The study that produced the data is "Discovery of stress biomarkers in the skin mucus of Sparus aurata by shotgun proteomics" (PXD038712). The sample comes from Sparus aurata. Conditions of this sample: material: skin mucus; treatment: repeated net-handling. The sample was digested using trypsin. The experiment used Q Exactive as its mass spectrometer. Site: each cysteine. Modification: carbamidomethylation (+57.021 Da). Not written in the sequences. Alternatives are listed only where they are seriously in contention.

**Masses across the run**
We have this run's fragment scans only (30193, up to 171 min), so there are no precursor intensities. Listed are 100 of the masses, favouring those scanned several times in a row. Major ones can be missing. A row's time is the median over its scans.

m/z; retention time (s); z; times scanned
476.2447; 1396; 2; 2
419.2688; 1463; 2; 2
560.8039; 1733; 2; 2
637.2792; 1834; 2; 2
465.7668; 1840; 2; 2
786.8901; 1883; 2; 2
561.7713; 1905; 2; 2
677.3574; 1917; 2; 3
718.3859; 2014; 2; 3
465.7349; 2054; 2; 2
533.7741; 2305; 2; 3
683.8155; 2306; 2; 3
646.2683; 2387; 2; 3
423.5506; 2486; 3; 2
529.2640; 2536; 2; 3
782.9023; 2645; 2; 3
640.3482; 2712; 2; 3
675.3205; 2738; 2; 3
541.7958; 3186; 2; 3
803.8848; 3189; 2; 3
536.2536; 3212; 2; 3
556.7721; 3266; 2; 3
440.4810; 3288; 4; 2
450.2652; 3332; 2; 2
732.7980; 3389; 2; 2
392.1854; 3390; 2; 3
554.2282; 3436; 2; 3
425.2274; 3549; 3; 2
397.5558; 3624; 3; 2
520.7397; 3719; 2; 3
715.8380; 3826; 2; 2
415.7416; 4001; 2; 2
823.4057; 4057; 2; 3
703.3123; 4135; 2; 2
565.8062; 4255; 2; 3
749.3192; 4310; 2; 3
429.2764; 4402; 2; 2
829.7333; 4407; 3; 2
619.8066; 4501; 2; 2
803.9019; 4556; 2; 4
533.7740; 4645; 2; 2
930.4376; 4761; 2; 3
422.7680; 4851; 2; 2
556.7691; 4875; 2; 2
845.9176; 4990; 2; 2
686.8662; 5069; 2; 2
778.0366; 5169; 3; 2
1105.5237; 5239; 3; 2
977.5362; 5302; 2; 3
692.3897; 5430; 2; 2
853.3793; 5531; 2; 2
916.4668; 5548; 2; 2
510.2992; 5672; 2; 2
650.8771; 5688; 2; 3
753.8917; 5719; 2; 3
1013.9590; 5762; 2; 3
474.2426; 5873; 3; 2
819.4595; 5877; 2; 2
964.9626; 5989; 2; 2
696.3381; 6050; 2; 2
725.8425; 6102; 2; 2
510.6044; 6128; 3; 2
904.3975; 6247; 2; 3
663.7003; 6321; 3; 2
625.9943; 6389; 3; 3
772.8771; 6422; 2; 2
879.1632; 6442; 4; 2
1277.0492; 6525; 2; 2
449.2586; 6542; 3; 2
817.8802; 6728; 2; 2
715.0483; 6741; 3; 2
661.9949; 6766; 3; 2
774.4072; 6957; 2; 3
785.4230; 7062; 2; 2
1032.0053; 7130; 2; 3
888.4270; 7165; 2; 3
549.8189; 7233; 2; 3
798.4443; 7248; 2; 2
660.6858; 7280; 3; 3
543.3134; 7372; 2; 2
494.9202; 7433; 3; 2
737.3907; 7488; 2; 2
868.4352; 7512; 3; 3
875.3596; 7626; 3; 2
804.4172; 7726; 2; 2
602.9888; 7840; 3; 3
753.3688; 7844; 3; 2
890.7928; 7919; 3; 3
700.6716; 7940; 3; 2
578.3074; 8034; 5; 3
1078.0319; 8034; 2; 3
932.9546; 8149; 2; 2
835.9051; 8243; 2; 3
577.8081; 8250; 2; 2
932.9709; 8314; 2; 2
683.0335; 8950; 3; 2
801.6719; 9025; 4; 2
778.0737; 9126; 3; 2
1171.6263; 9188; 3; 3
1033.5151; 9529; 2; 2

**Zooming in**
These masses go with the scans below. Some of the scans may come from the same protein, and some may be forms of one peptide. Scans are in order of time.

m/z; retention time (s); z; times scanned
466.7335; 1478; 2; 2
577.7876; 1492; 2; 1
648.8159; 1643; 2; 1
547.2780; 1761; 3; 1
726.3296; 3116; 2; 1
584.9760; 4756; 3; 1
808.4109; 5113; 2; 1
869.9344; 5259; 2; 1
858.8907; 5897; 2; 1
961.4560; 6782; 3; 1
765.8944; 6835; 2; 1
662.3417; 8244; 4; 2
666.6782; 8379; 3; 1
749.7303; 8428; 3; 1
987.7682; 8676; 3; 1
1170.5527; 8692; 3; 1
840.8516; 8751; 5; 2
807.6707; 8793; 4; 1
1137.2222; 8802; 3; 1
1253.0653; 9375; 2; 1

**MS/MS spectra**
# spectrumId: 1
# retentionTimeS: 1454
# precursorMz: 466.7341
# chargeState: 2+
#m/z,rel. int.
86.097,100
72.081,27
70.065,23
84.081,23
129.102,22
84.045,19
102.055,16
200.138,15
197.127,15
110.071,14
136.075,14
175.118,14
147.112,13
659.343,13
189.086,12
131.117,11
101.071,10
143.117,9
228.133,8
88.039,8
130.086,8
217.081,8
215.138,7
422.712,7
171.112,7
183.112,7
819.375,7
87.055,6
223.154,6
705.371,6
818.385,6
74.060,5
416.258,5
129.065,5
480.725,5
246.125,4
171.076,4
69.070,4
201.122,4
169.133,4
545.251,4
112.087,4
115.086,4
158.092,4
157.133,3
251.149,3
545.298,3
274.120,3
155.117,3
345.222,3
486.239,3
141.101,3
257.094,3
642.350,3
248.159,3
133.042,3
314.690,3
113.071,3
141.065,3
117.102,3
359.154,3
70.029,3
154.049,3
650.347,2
Candidate peptides:
1. LCNEAGIR - firm
Assignments:
immonium E-H2O	84.045
immonium L/I	86.097
immonium N	87.055
immonium E	102.055
immonium R-NH3	112.087
immonium C(cam)	133.042
y1-NH3	158.092
y1	175.118
a2	246.125
b2	274.120
y3	345.222
y4	416.258
y5	545.298
y6	659.343
y7	819.375

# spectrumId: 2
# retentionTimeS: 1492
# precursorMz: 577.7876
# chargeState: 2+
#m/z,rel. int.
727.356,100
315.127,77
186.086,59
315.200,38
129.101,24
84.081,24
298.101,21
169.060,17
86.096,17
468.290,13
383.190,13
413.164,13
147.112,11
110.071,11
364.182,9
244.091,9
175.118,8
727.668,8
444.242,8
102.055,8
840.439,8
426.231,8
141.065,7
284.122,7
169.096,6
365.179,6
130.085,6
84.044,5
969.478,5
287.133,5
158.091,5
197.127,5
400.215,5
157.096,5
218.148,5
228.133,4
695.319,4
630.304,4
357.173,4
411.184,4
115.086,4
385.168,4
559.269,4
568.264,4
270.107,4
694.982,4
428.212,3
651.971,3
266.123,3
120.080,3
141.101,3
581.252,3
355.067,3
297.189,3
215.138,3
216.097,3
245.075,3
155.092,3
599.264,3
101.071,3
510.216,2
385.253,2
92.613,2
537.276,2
Candidate peptides:
1. ANEIPADEPAK - firm
Assignments:
immonium E-H2O	84.044
immonium K-NH3	84.081
immonium L/I	86.096
immonium E	102.055
y1-H2O	129.101
y1-NH3	130.085
int PA-CO	141.101
y1	147.112
a2	158.091
b2-NH3	169.060
int PA	169.096
b2	186.086
int NE-CO	216.097
y2	218.148
int NE	244.091
int DE	245.075
int PAD	284.122
a3	287.133
y3-H2O	297.189
b3-NH3	298.101
b3	315.127
y3	315.200
int NEI	357.173
y7^2	364.182
a4	400.215
b4-NH3	411.184
int PADE	413.164
y4-H2O	426.231
b4	428.212
y4	444.242
int PADEP	510.216
y5	559.269
int PADEPA	581.252
y6	630.304
y7	727.356
y8	840.439
y9	969.478

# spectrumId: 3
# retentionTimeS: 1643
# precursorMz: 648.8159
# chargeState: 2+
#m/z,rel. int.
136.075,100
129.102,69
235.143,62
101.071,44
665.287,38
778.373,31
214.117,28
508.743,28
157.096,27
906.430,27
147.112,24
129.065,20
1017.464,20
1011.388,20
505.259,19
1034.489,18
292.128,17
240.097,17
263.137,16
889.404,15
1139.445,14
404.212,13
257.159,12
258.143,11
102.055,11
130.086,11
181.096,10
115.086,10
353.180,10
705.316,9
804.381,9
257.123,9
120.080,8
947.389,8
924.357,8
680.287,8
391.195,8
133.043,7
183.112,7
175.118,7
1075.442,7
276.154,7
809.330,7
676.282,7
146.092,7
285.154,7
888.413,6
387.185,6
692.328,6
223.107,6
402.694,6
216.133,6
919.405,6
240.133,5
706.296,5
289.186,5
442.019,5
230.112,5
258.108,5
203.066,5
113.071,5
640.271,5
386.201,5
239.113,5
Candidate peptides:
1. VYQQLCTQEK - firm
Assignments:
immonium Q	101.071
immonium E	102.055
y1-H2O	129.102
y1-NH3	130.086
immonium C(cam)	133.043
immonium Y	136.075
y1	147.112
int TQ	230.112
a2	235.143
int QE-H2O	240.097
int QQ	257.123
int QE	258.108
y2-H2O	258.143
b2	263.137
y2	276.154
int YQ	292.128
y3-H2O	386.201
y3-NH3	387.185
b3	391.195
y3	404.212
y4	505.259
y8-H2O^2	508.743
y5	665.287
y6	778.373
y7-H2O	888.413
y7-NH3	889.404
y7	906.430
y8-NH3	1017.464
y8	1034.489
Likely co-fragmented peptide: GVGASDEEM(+15.99)DAAK [z=2] - b2 157.096, b3 214.117, b4 285.154, y3 289.186, y6 680.287, y7 809.330, y8 924.357, y9 1011.388, y11 1139.445

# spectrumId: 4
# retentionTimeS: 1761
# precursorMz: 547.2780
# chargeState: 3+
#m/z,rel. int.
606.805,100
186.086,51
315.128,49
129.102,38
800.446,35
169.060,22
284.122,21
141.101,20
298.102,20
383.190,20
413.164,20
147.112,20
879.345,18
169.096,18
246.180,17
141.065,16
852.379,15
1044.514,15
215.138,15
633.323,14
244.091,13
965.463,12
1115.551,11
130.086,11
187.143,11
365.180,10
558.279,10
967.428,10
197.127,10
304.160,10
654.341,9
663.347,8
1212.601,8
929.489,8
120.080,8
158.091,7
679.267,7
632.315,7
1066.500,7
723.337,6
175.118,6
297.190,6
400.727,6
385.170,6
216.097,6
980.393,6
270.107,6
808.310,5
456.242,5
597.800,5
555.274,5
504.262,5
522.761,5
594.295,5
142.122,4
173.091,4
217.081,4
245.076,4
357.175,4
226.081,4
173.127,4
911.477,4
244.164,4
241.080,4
Against scan 2, the neutral mass is about 485.25 Da heavier. The peaks in common include that scan's b2, b3 and y1. Shifted by that mass: that scan's y3 to 800.446 (y7 here), y4 to 929.489 (y8 here), y5 to 1044.514 (y9 here), y6 to 1115.551 (y10 here), y7 to 1212.601 (y11 here).
Candidate peptides:
1. ANEIPADEPAKEEVK - firm
Assignments:
y1-H2O	129.102
y1-NH3	130.086
int PA-CO	141.101
y1	147.112
a2	158.091
b2-NH3	169.060
int PA	169.096
b2	186.086
int NE-CO	216.097
int DE-CO	217.081
int NE-H2O	226.081
int NE	244.091
int DE	245.076
y2	246.180
int PAD	284.122
int PAK	297.190
b3-NH3	298.102
b3	315.128
int NEI	357.175
y7^2	400.727
int PADE	413.164
y8-H2O^2	456.242
y4	504.262
y9^2	522.761
int PAKEE	555.274
y10^2	558.279
y11-H2O^2	597.800
y11^2	606.805
y12-H2O^2	654.341
y12^2	663.347
y7	800.446
y8-H2O	911.477
y8	929.489
y9	1044.514
y10	1115.551
y11	1212.601
Likely co-fragmented peptide: LTAEEMDER [z=2] - y1 175.118, b2 215.138, y2 304.160, y5 679.267, y6 808.310, y7 879.345, y8 980.393

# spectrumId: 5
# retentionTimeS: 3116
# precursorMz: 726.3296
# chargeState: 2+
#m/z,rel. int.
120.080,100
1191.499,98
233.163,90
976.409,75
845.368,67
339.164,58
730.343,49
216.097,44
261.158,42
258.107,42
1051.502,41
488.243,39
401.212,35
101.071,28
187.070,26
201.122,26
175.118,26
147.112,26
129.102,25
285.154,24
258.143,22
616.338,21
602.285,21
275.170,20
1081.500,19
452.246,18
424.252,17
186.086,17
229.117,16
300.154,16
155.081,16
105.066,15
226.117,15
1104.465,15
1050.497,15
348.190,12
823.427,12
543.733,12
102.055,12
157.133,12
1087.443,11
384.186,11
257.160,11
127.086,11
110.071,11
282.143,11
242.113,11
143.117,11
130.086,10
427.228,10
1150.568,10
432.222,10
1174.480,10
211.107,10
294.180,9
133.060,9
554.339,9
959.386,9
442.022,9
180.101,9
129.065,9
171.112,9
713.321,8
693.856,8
Candidate peptides:
1. LFSQMDQNSPER - firm
Assignments:
immonium Q	101.071
immonium E	102.055
immonium F	120.080
y1	175.118
int SQ	216.097
a2	233.163
b2	261.158
b3	348.190
y3-NH3	384.186
y3	401.212
y4	488.243
y9-H2O^2	543.733
y5	602.285
y6-NH3	713.321
y6	730.343
y7	845.368
y8-NH3	959.386
y8	976.409
y9-NH3	1087.443
y9	1104.465
y10-NH3	1174.480
y10	1191.499

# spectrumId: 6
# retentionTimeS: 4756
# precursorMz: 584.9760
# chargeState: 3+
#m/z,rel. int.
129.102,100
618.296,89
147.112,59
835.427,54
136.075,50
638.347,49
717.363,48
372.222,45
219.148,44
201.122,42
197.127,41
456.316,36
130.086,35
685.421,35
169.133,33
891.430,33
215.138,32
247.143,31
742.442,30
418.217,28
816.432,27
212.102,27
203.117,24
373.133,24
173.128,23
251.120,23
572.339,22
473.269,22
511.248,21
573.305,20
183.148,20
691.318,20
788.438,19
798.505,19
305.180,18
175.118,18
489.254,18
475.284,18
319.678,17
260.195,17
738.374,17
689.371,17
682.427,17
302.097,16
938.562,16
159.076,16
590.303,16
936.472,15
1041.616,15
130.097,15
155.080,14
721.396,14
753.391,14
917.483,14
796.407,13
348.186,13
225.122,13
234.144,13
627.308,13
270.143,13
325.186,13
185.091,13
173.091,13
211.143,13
Candidate peptides: unassigned

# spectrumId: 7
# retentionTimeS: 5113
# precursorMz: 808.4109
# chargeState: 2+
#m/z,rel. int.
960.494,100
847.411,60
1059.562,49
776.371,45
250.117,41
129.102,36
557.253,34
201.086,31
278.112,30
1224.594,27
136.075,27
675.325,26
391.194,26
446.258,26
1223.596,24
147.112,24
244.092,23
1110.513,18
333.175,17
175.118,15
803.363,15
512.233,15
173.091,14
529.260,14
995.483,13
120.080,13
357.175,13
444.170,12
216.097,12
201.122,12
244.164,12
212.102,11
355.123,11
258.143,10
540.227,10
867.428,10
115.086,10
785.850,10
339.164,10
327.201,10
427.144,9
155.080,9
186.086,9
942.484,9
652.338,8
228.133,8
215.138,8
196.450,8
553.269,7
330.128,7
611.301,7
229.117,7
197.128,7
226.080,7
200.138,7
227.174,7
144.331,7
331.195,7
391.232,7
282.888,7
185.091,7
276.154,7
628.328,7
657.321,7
Candidate peptides:
1. AEENLVLATGGDLGEK - firm
Assignments:
y1-H2O	129.102
y1	147.112
a2	173.091
int NL-CO	200.138
b2	201.086
int DL-CO	201.122
int TGG	216.097
int EN-H2O	226.080
int NL	228.133
int DL	229.117
int EN	244.092
y2-H2O	258.143
y2	276.154
int NLV	327.201
b3	330.128
y3	333.175
int ENL-H2O	339.164
int ENL	357.175
b4-NH3	427.144
b4	444.170
y4	446.258
a5	529.260
b5-NH3	540.227
b5	557.253
y7-H2O	657.321
y7	675.325
y8	776.371
y9	847.411
y10-H2O	942.484
y10	960.494
y11	1059.562

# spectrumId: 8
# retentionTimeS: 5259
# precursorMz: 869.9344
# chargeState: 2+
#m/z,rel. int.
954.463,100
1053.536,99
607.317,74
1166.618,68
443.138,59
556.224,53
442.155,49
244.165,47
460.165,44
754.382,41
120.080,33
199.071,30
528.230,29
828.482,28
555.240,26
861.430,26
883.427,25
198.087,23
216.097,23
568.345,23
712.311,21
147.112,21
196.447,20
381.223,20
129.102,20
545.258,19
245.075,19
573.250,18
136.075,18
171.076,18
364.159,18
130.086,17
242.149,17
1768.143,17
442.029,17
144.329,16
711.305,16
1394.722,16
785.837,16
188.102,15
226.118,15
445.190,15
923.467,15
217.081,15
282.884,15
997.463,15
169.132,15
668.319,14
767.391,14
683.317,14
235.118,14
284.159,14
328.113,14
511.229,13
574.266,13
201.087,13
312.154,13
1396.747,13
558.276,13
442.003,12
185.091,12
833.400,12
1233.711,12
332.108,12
Candidate peptides:
1. QSEDILVAEFPEHPK - firm
Assignments:
immonium F	120.080
y1-H2O	129.102
y1-NH3	130.086
y1	147.112
a2	188.102
b2-H2O	198.087
b2-NH3	199.071
int AE	201.087
b2	216.097
int SE	217.081
int HP	235.118
y2	244.165
int ED	245.075
b3-NH3	328.113
int SED	332.108
int PEH	364.159
y3	381.223
b4-H2O	442.155
b4-NH3	443.138
int SEDI	445.190
b4	460.165
int FPEH	511.229
a5	545.258
b5-H2O	555.240
b5-NH3	556.224
b5	573.250
y5	607.317
b6-H2O	668.319
y6	754.382
b7-H2O	767.391
y7	883.427
y8	954.463
y9	1053.536
y10	1166.618
y12	1394.722

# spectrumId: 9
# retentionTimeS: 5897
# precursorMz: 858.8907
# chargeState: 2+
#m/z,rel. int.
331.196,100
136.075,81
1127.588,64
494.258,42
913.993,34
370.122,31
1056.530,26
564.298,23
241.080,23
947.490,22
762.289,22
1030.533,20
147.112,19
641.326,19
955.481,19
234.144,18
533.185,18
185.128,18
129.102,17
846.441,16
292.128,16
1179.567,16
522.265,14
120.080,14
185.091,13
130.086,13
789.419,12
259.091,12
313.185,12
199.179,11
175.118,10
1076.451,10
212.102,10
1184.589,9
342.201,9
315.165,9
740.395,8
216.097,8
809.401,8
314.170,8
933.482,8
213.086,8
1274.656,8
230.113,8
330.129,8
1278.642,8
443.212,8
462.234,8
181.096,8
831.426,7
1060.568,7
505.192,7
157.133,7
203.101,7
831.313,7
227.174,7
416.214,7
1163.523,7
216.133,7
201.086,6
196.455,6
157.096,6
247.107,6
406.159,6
Candidate peptides:
1. (-17.03)-QEEYQTSQVFYPSK - firm
Assignments:
immonium F	120.080
y1-H2O	129.102
y1-NH3	130.086
immonium Y	136.075
y1	147.112
int PS-CO	157.096
int PS	185.091
int QT-H2O	212.102
a2	213.086
int SQ	216.097
y2-H2O	216.133
int QT	230.113
y2	234.144
b2	241.080
int EE	259.091
int YQ	292.128
y3-H2O	313.185
y3-NH3	314.170
int SQV	315.165
y3	331.196
b3	370.122
int TSQV	416.214
int SQVF	462.234
y4	494.258
a4	505.192
b4	533.185
y5	641.326
y6	740.395
b6	762.289
b7-H2O	831.313
y8	955.481
y9	1056.530
b9	1076.451
y10	1184.589

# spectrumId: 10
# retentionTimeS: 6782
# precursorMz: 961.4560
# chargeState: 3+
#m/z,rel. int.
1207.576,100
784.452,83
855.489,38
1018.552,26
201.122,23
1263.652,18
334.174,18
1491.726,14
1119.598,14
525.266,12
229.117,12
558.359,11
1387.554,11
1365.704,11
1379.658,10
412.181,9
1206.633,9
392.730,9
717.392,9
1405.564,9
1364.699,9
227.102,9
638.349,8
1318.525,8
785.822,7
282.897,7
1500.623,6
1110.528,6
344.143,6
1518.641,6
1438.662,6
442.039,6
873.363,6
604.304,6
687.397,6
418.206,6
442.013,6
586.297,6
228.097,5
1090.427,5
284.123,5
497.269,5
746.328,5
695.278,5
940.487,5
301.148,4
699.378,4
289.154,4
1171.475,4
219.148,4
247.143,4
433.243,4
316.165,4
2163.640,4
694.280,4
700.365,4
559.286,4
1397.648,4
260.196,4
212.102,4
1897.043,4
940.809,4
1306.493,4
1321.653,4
Candidate peptides:
1. VEDSNCSLHEFSITGSTYAPEGQILK - firm
Assignments:
a2	201.122
int PE	227.102
b2	229.117
y2	260.196
int PEG	284.123
b3	344.143
y7^2	392.730
int PEGQ	412.181
int PEGQI	525.266
y5	558.359
int PEGQIL	638.349
y6	687.397
b12-H2O^2	694.280
y7	784.452
y8	855.489
b16-H2O^2	873.363
y9	1018.552
y10	1119.598
y11	1206.633
y12	1263.652
b11	1318.525
y13	1364.699
y13 13C	1365.704
b12-H2O	1387.554
b12	1405.564
b13-H2O	1500.623
b13	1518.641

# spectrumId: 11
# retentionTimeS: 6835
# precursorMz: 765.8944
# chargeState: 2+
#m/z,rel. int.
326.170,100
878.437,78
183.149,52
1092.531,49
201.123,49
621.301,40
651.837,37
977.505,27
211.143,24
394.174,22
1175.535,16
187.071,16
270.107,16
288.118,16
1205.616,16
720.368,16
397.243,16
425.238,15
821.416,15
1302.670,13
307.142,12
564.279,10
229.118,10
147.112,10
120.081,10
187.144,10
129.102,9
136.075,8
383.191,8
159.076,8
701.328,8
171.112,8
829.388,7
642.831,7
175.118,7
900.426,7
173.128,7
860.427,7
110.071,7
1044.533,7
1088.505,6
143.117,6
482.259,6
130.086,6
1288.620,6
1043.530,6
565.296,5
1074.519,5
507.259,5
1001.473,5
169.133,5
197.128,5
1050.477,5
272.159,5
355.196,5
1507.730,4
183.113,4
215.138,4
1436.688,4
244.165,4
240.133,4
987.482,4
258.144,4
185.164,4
Candidate peptides:
1. DLPLDVGTVGGLSCK - firm
Assignments:
y1-H2O	129.102
y1-NH3	130.086
int GL-CO	143.117
y1	147.112
int GT	159.076
int GL	171.112
int LP-CO	183.149
a2	201.123
int LP	211.143
b2	229.118
int VGT-H2O	240.133
int VGT	258.144
y2	307.142
b3	326.170
y3	394.174
int PLDV	425.238
int PLDVG	482.259
y4	507.259
y5	564.279
y6	621.301
y13-H2O^2	642.831
y13^2	651.837
y7	720.368
y8	821.416
y9-H2O	860.427
y9	878.437
y10	977.505
y11-H2O	1074.519
y11	1092.531
y12	1205.616
y13	1302.670
Likely co-fragmented peptide: GETLGETVAFLSSTAQSSSQHR [z=3] - y1 175.118, b2 187.071, b3 288.118, y6 701.328, y7 829.388, y8 900.426, y9 1001.473, y10 1088.505, y11 1175.535, y12 1288.620

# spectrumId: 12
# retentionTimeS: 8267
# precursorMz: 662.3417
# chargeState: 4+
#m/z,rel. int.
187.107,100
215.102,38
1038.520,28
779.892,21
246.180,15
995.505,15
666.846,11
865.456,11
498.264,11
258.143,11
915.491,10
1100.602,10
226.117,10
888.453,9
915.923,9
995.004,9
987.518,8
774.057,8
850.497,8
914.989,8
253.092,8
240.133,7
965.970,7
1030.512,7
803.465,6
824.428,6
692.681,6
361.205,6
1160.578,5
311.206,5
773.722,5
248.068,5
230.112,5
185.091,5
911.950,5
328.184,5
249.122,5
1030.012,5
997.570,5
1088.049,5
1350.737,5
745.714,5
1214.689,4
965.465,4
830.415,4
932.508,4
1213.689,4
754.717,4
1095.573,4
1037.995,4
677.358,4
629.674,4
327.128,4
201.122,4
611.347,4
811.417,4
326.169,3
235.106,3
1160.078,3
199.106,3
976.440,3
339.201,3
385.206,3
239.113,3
Candidate peptides:
1. DVLGSVSCVNQHHLLVNYLHDVK - firm
Assignments:
a2	187.107
b2	215.102
int LGS-H2O	240.133
y2	246.180
int SC	248.068
int HD	253.092
int LGS	258.143
b3	328.184
y3	361.205
b4	385.206
y4	498.264
y5	611.347
y17^3	692.681
y19^3	754.717
y20^3	773.722
y20^3 13C	774.057
y21^3	811.417
b15^2	830.415
y14^2	865.456
y7	888.453
y15^2	914.989
y15^2 13C	915.491
y8	987.518
y16^2	995.004
y16^2 13C	995.505
y17-NH3^2	1030.012
y17-NH3^2 13C	1030.512
y17^2	1038.520
y18^2	1088.049
y9	1100.602
y20^2	1160.078
y20^2 13C	1160.578
y10	1213.689
y10 13C	1214.689
y11	1350.737

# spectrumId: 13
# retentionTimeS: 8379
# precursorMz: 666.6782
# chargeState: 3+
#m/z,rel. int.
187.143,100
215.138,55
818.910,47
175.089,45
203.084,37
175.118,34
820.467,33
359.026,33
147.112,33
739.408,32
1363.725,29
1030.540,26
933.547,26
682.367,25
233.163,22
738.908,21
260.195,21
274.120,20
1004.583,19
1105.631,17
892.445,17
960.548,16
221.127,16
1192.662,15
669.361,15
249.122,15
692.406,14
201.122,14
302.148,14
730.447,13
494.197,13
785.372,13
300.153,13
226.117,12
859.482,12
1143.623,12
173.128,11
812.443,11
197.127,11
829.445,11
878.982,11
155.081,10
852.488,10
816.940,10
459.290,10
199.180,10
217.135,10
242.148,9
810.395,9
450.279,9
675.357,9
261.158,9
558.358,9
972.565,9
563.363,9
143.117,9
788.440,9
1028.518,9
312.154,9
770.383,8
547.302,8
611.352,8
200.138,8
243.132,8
Candidate peptides:
1. TLFPGSDHINQLQQIMR - firm
Assignments:
y1	175.118
a2	187.143
b2-H2O	197.127
b2	215.138
int FPG	302.148
int PGSDH	494.197
y4	547.302
y5	675.357
y13^2	770.383
y6	788.440
y14-NH3^2	810.395
y14^2	818.910
y15^2	892.445
y8	1030.540
y9	1143.623

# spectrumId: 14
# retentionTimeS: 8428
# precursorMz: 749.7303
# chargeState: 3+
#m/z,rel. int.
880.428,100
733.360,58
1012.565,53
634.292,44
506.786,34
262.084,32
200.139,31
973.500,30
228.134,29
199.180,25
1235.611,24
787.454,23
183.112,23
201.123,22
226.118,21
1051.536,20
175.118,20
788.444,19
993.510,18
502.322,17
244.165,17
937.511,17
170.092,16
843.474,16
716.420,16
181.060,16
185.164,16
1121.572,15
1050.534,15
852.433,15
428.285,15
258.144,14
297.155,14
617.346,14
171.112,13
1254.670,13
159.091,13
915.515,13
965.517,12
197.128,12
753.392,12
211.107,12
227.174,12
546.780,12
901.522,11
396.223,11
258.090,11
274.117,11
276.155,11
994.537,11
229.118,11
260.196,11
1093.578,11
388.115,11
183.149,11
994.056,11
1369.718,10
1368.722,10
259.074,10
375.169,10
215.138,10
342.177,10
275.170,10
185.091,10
Candidate peptides:
1. RNFTDVFIGANPQAVDLLEK - firm
Assignments:
int IG	171.112
int LL-CO	199.180
int DL-CO	201.123
int PQ	226.118
int LL	227.174
int DL	229.118
y2-H2O	258.144
y2	276.155
int PQA	297.155
int PQAV	396.223
y4	502.322
y9^2	506.786
y5	617.346
b5	634.292
y6	716.420
b6	733.360
y7	787.454
a7	852.433
b7	880.428
y8	915.515
a8	965.517
b8	993.510
y9	1012.565
b9	1050.534
a10	1093.578
b10	1121.572
b11	1235.611
y12	1254.670

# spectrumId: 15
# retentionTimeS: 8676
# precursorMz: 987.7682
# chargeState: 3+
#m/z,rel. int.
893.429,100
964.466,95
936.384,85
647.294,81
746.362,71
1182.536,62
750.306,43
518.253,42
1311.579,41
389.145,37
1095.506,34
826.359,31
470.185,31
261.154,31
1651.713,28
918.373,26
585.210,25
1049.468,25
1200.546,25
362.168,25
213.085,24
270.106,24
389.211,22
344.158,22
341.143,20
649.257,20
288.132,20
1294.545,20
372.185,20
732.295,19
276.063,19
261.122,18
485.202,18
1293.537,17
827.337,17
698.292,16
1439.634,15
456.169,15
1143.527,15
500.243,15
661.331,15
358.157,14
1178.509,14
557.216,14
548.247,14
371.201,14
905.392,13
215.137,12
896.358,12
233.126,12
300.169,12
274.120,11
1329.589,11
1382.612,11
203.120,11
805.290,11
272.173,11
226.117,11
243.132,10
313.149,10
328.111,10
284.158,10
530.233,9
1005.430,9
Candidate peptides:
1. ICDPYTWLEDP(+15.99)DGAESMAFVEEQNK picked at isotope +1 - good
Assignments:
int DP	213.085
int LE-CO	215.137
int PY-CO	233.126
int LE	243.132
int PY	261.122
y2	261.154
int WL-CO	272.173
b2	274.120
int CD	276.063
int TW	288.132
int WL	300.169
int PYT-H2O	344.158
int LED	358.157
int PYT	362.168
y3-H2O	371.201
y3-NH3	372.185
b3	389.145
y3	389.211
y4-H2O	500.243
y4	518.253
int PYTW	548.247
y5	647.294
b5	649.257
int PYTWL	661.331
b6-H2O	732.295
y6	746.362
b6	750.306
y7	893.429
b7-H2O	918.373
b7	936.384
y8	964.466
b8	1049.468
y9	1095.506
b9	1178.509
y10	1182.536
b10	1293.537
y11-NH3	1294.545
y11	1311.579
y12	1382.612
y13	1439.634

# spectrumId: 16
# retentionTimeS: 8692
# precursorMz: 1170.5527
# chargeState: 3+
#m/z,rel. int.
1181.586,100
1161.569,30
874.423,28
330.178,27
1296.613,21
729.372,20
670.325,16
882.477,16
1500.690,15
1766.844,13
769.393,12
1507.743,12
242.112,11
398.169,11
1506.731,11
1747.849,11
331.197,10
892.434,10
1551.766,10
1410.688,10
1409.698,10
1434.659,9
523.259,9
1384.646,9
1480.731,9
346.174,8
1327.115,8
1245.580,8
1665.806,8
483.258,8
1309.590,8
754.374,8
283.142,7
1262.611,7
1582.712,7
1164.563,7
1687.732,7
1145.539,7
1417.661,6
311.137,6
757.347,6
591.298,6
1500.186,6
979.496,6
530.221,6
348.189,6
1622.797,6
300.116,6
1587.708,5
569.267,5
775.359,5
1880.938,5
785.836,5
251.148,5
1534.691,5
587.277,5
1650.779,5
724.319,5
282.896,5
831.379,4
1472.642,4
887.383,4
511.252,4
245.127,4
Candidate peptides:
1. ISFYMTNYGEEGTHIGSAAALDPSDIVFGQYR - firm
Assignments:
int HI	251.148
int FY-CO	283.142
int DPS	300.116
int FY	311.137
b3-H2O	330.178
b3	348.189
int SFY	398.169
a4	483.258
b4	511.252
y4	523.259
y10^2	591.298
y5	670.325
y6	769.393
y7	882.477
y8-H2O	979.496
y10-NH3	1164.563
y10	1181.586
y24^2	1245.580
y11	1296.613
y25^2	1327.115
y12	1409.698
y27^2	1434.659
y13	1480.731
y28^2	1500.186
y28^2 13C	1500.690
y14	1551.766
y15	1622.797
y17	1766.844
Likely co-fragmented peptide: ETGPYQVELTYDGVPIPGSPFTPTAYPVSDPSK [z=3] - y3 331.197, y7 729.372, b7 775.359, y8 892.434, y11 1161.569, y12 1262.611, y14 1506.731, y16 1650.779, y17 1747.849

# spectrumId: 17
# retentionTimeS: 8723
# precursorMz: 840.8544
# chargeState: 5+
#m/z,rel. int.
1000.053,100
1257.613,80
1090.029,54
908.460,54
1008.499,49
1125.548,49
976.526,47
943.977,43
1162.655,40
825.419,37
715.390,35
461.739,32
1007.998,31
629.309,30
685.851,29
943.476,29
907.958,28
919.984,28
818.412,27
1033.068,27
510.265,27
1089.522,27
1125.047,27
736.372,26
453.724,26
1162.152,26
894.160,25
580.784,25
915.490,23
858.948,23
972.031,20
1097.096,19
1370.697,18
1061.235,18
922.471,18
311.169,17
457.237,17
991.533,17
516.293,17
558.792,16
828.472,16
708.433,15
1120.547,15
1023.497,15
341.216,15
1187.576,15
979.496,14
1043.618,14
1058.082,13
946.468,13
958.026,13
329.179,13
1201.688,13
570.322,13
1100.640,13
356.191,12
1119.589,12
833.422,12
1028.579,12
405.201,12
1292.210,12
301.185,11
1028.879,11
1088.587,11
Candidate peptides:
1. YSPLHNLPPPPYSGPPYPAVLLLTADHDDRVVPLHTLK - good
Assignments:
b8^2	461.739
b9^2	510.265
b10^2	558.792
y6	708.433
y12^2	715.390
b7	825.419
y15^2	858.948
y24^3	894.160
y16^2	915.490
b8	922.471
y17^2	972.031
b28^3	1008.499
b19^2	1023.497
y18^2	1028.579
y28^3	1028.879
y29^3	1061.235
y21^2	1162.152
y21^2 13C	1162.655
y23^2	1292.210

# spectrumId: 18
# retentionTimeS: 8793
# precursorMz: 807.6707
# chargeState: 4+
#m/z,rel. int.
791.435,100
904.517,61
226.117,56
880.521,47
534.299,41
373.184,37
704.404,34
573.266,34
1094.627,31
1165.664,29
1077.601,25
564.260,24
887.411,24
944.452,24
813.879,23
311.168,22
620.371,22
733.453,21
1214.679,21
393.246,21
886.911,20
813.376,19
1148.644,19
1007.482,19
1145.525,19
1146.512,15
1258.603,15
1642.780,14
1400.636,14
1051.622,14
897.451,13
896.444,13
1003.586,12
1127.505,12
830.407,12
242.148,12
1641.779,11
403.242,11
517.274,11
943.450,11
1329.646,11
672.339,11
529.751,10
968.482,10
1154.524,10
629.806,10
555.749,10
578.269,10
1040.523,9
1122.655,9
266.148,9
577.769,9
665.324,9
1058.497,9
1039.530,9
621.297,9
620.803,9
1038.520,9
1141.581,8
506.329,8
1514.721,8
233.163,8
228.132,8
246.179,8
Candidate peptides:
1. PQFPGASAEFVDHLEFIQPNVISGIPVYR - good
Assignments:
b2	226.117
int PNV	311.168
b3	373.184
y4-NH3	517.274
y4	534.299
y6	704.404
y7	791.435
b15^2	813.376
b15^2 13C	813.879
b16^2	886.911
b16^2 13C	887.411
y8	904.517
b17^2	943.450
y9	1003.586
b18^2	1007.482
y11	1214.679

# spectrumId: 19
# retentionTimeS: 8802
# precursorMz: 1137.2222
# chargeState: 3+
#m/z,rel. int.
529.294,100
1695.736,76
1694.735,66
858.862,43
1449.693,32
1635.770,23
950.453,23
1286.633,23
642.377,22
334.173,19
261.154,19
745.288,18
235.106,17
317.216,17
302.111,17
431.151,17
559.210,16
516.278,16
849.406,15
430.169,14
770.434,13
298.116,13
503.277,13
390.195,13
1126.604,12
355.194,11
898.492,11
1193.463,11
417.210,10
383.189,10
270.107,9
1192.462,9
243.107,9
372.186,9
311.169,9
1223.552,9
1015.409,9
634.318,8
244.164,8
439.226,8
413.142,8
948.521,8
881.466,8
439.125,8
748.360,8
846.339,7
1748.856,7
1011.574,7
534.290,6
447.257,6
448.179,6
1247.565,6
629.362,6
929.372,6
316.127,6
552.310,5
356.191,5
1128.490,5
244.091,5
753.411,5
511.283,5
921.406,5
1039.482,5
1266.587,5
Candidate peptides:
1. YAVLSITEGCEPVNQLWYCDLQQLPDGIK - firm
Assignments:
b2	235.106
int PDG	270.107
int PVN	311.169
y3	317.216
b3	334.173
int NQL	356.191
int LPDG	383.189
int YCD	439.125
int PVNQ	439.226
b4	447.257
y5-H2O	511.283
b5-H2O	516.278
y5	529.294
b5	534.290
int PVNQL	552.310
b6-H2O	629.362
y6	642.377
y7-NH3	753.411
y7	770.434
y8-NH3	881.466
y8	898.492
y9	1011.574
y10	1126.604
b11	1223.552
y11	1286.633
y12	1449.693
y13	1635.770
y14	1748.856

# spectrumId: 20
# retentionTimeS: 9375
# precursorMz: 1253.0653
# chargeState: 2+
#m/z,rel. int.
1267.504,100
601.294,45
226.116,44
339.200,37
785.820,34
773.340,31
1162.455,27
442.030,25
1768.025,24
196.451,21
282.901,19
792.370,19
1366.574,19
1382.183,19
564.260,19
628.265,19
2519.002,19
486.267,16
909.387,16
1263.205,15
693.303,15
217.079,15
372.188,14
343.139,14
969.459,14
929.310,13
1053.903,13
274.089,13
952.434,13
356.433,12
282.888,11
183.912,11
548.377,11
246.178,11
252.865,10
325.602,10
Candidate peptides:
1. GLTYEEVISFVPQLFDGDEMES - good
Assignments:
y2-H2O	217.079
int PQL	339.200
int PQLF	486.267
b5	564.260
int PQLFD	601.294
b6	693.303
b7	792.370
y8	929.310
y11	1267.504
y12	1366.574

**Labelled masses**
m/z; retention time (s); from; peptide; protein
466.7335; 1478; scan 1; LCNEAGIR; ATP2A3
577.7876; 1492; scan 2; ANEIPADEPAK; TXNDC5
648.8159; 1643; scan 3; VYQQLCTQEK; COG4
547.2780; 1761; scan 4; ANEIPADEPAKEEVK; TXNDC5
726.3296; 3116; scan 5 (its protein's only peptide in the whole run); LFSQMDQNSPER; GET4 (rests on one peptide)
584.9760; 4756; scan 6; not assigned; -
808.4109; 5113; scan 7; AEENLVLATGGDLGEK; COG4
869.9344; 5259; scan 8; QSEDILVAEFPEHPK; Prolyl endopeptidase (A0A671VWZ2)
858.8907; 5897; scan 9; (-17.03)-QEEYQTSQVFYPSK; Prolyl endopeptidase (A0A671VWZ2)
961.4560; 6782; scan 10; VEDSNCSLHEFSITGSTYAPEGQILK; ATP2A3
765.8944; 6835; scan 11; DLPLDVGTVGGLSCK; Prolyl endopeptidase (A0A671VWZ2)
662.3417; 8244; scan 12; DVLGSVSCVNQHHLLVNYLHDVK; Prolyl endopeptidase (A0A671VWZ2)
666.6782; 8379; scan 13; TLFPGSDHINQLQQIMR; mapk14b
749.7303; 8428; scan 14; RNFTDVFIGANPQAVDLLEK; a variant or close relative of mapk14b
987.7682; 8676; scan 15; ICDPYTWLEDP(+15.99)DGAESMAFVEEQNK picked at isotope +1; Prolyl endopeptidase (A0A671VWZ2)
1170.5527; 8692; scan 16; ISFYMTNYGEEGTHIGSAAALDPSDIVFGQYR; BCKDHA
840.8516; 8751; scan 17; YSPLHNLPPPPYSGPPYPAVLLLTADHDDRVVPLHTLK; Prolyl endopeptidase (A0A671VWZ2)
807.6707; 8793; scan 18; PQFPGASAEFVDHLEFIQPNVISGIPVYR; BCKDHA
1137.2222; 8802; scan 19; YAVLSITEGCEPVNQLWYCDLQQLPDGIK; Prolyl endopeptidase (A0A671VWZ2)
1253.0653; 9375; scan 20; GLTYEEVISFVPQLFDGDEMES; mapk14b

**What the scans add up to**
- Scans 1 and 10: 2 peptides of Calcium-transporting ATPase (ATP2A3, A0A671TVP8). These scans cover residues 366-391 and 604-611 of its 1073 residues.
- Scans 2 and 4: 2 peptides of Thioredoxin domain-containing protein 5 (TXNDC5, A0A671VP65). These scans cover residues 287-301 of its 412 residues.
- Scans 3 and 7: 2 peptides of Conserved oligomeric Golgi complex subunit 4 (COG4, A0A671UC72). These scans cover residues 37-46 and 239-254 of its 773 residues.
- Scans 8, 9, 11, 12, 15, 17 and 19: 7 peptides of Prolyl endopeptidase (LOC115579481, A0A671VWZ2). These scans cover residues 24-48, 219-233, 246-274, 336-358, 374-388, 432-445 and 614-651 of its 710 residues.
- Scans 13, 14 and 20: 3 peptides of mitogen-activated protein kinase (mapk14b, A0A671WKI9) or of its close relatives.
- Scans 16 and 18: 2 peptides of 2-oxoisovalerate dehydrogenase subunit alpha (BCKDHA, A0A671XLX9). These scans cover residues 53-81 and 129-160 of its 446 residues.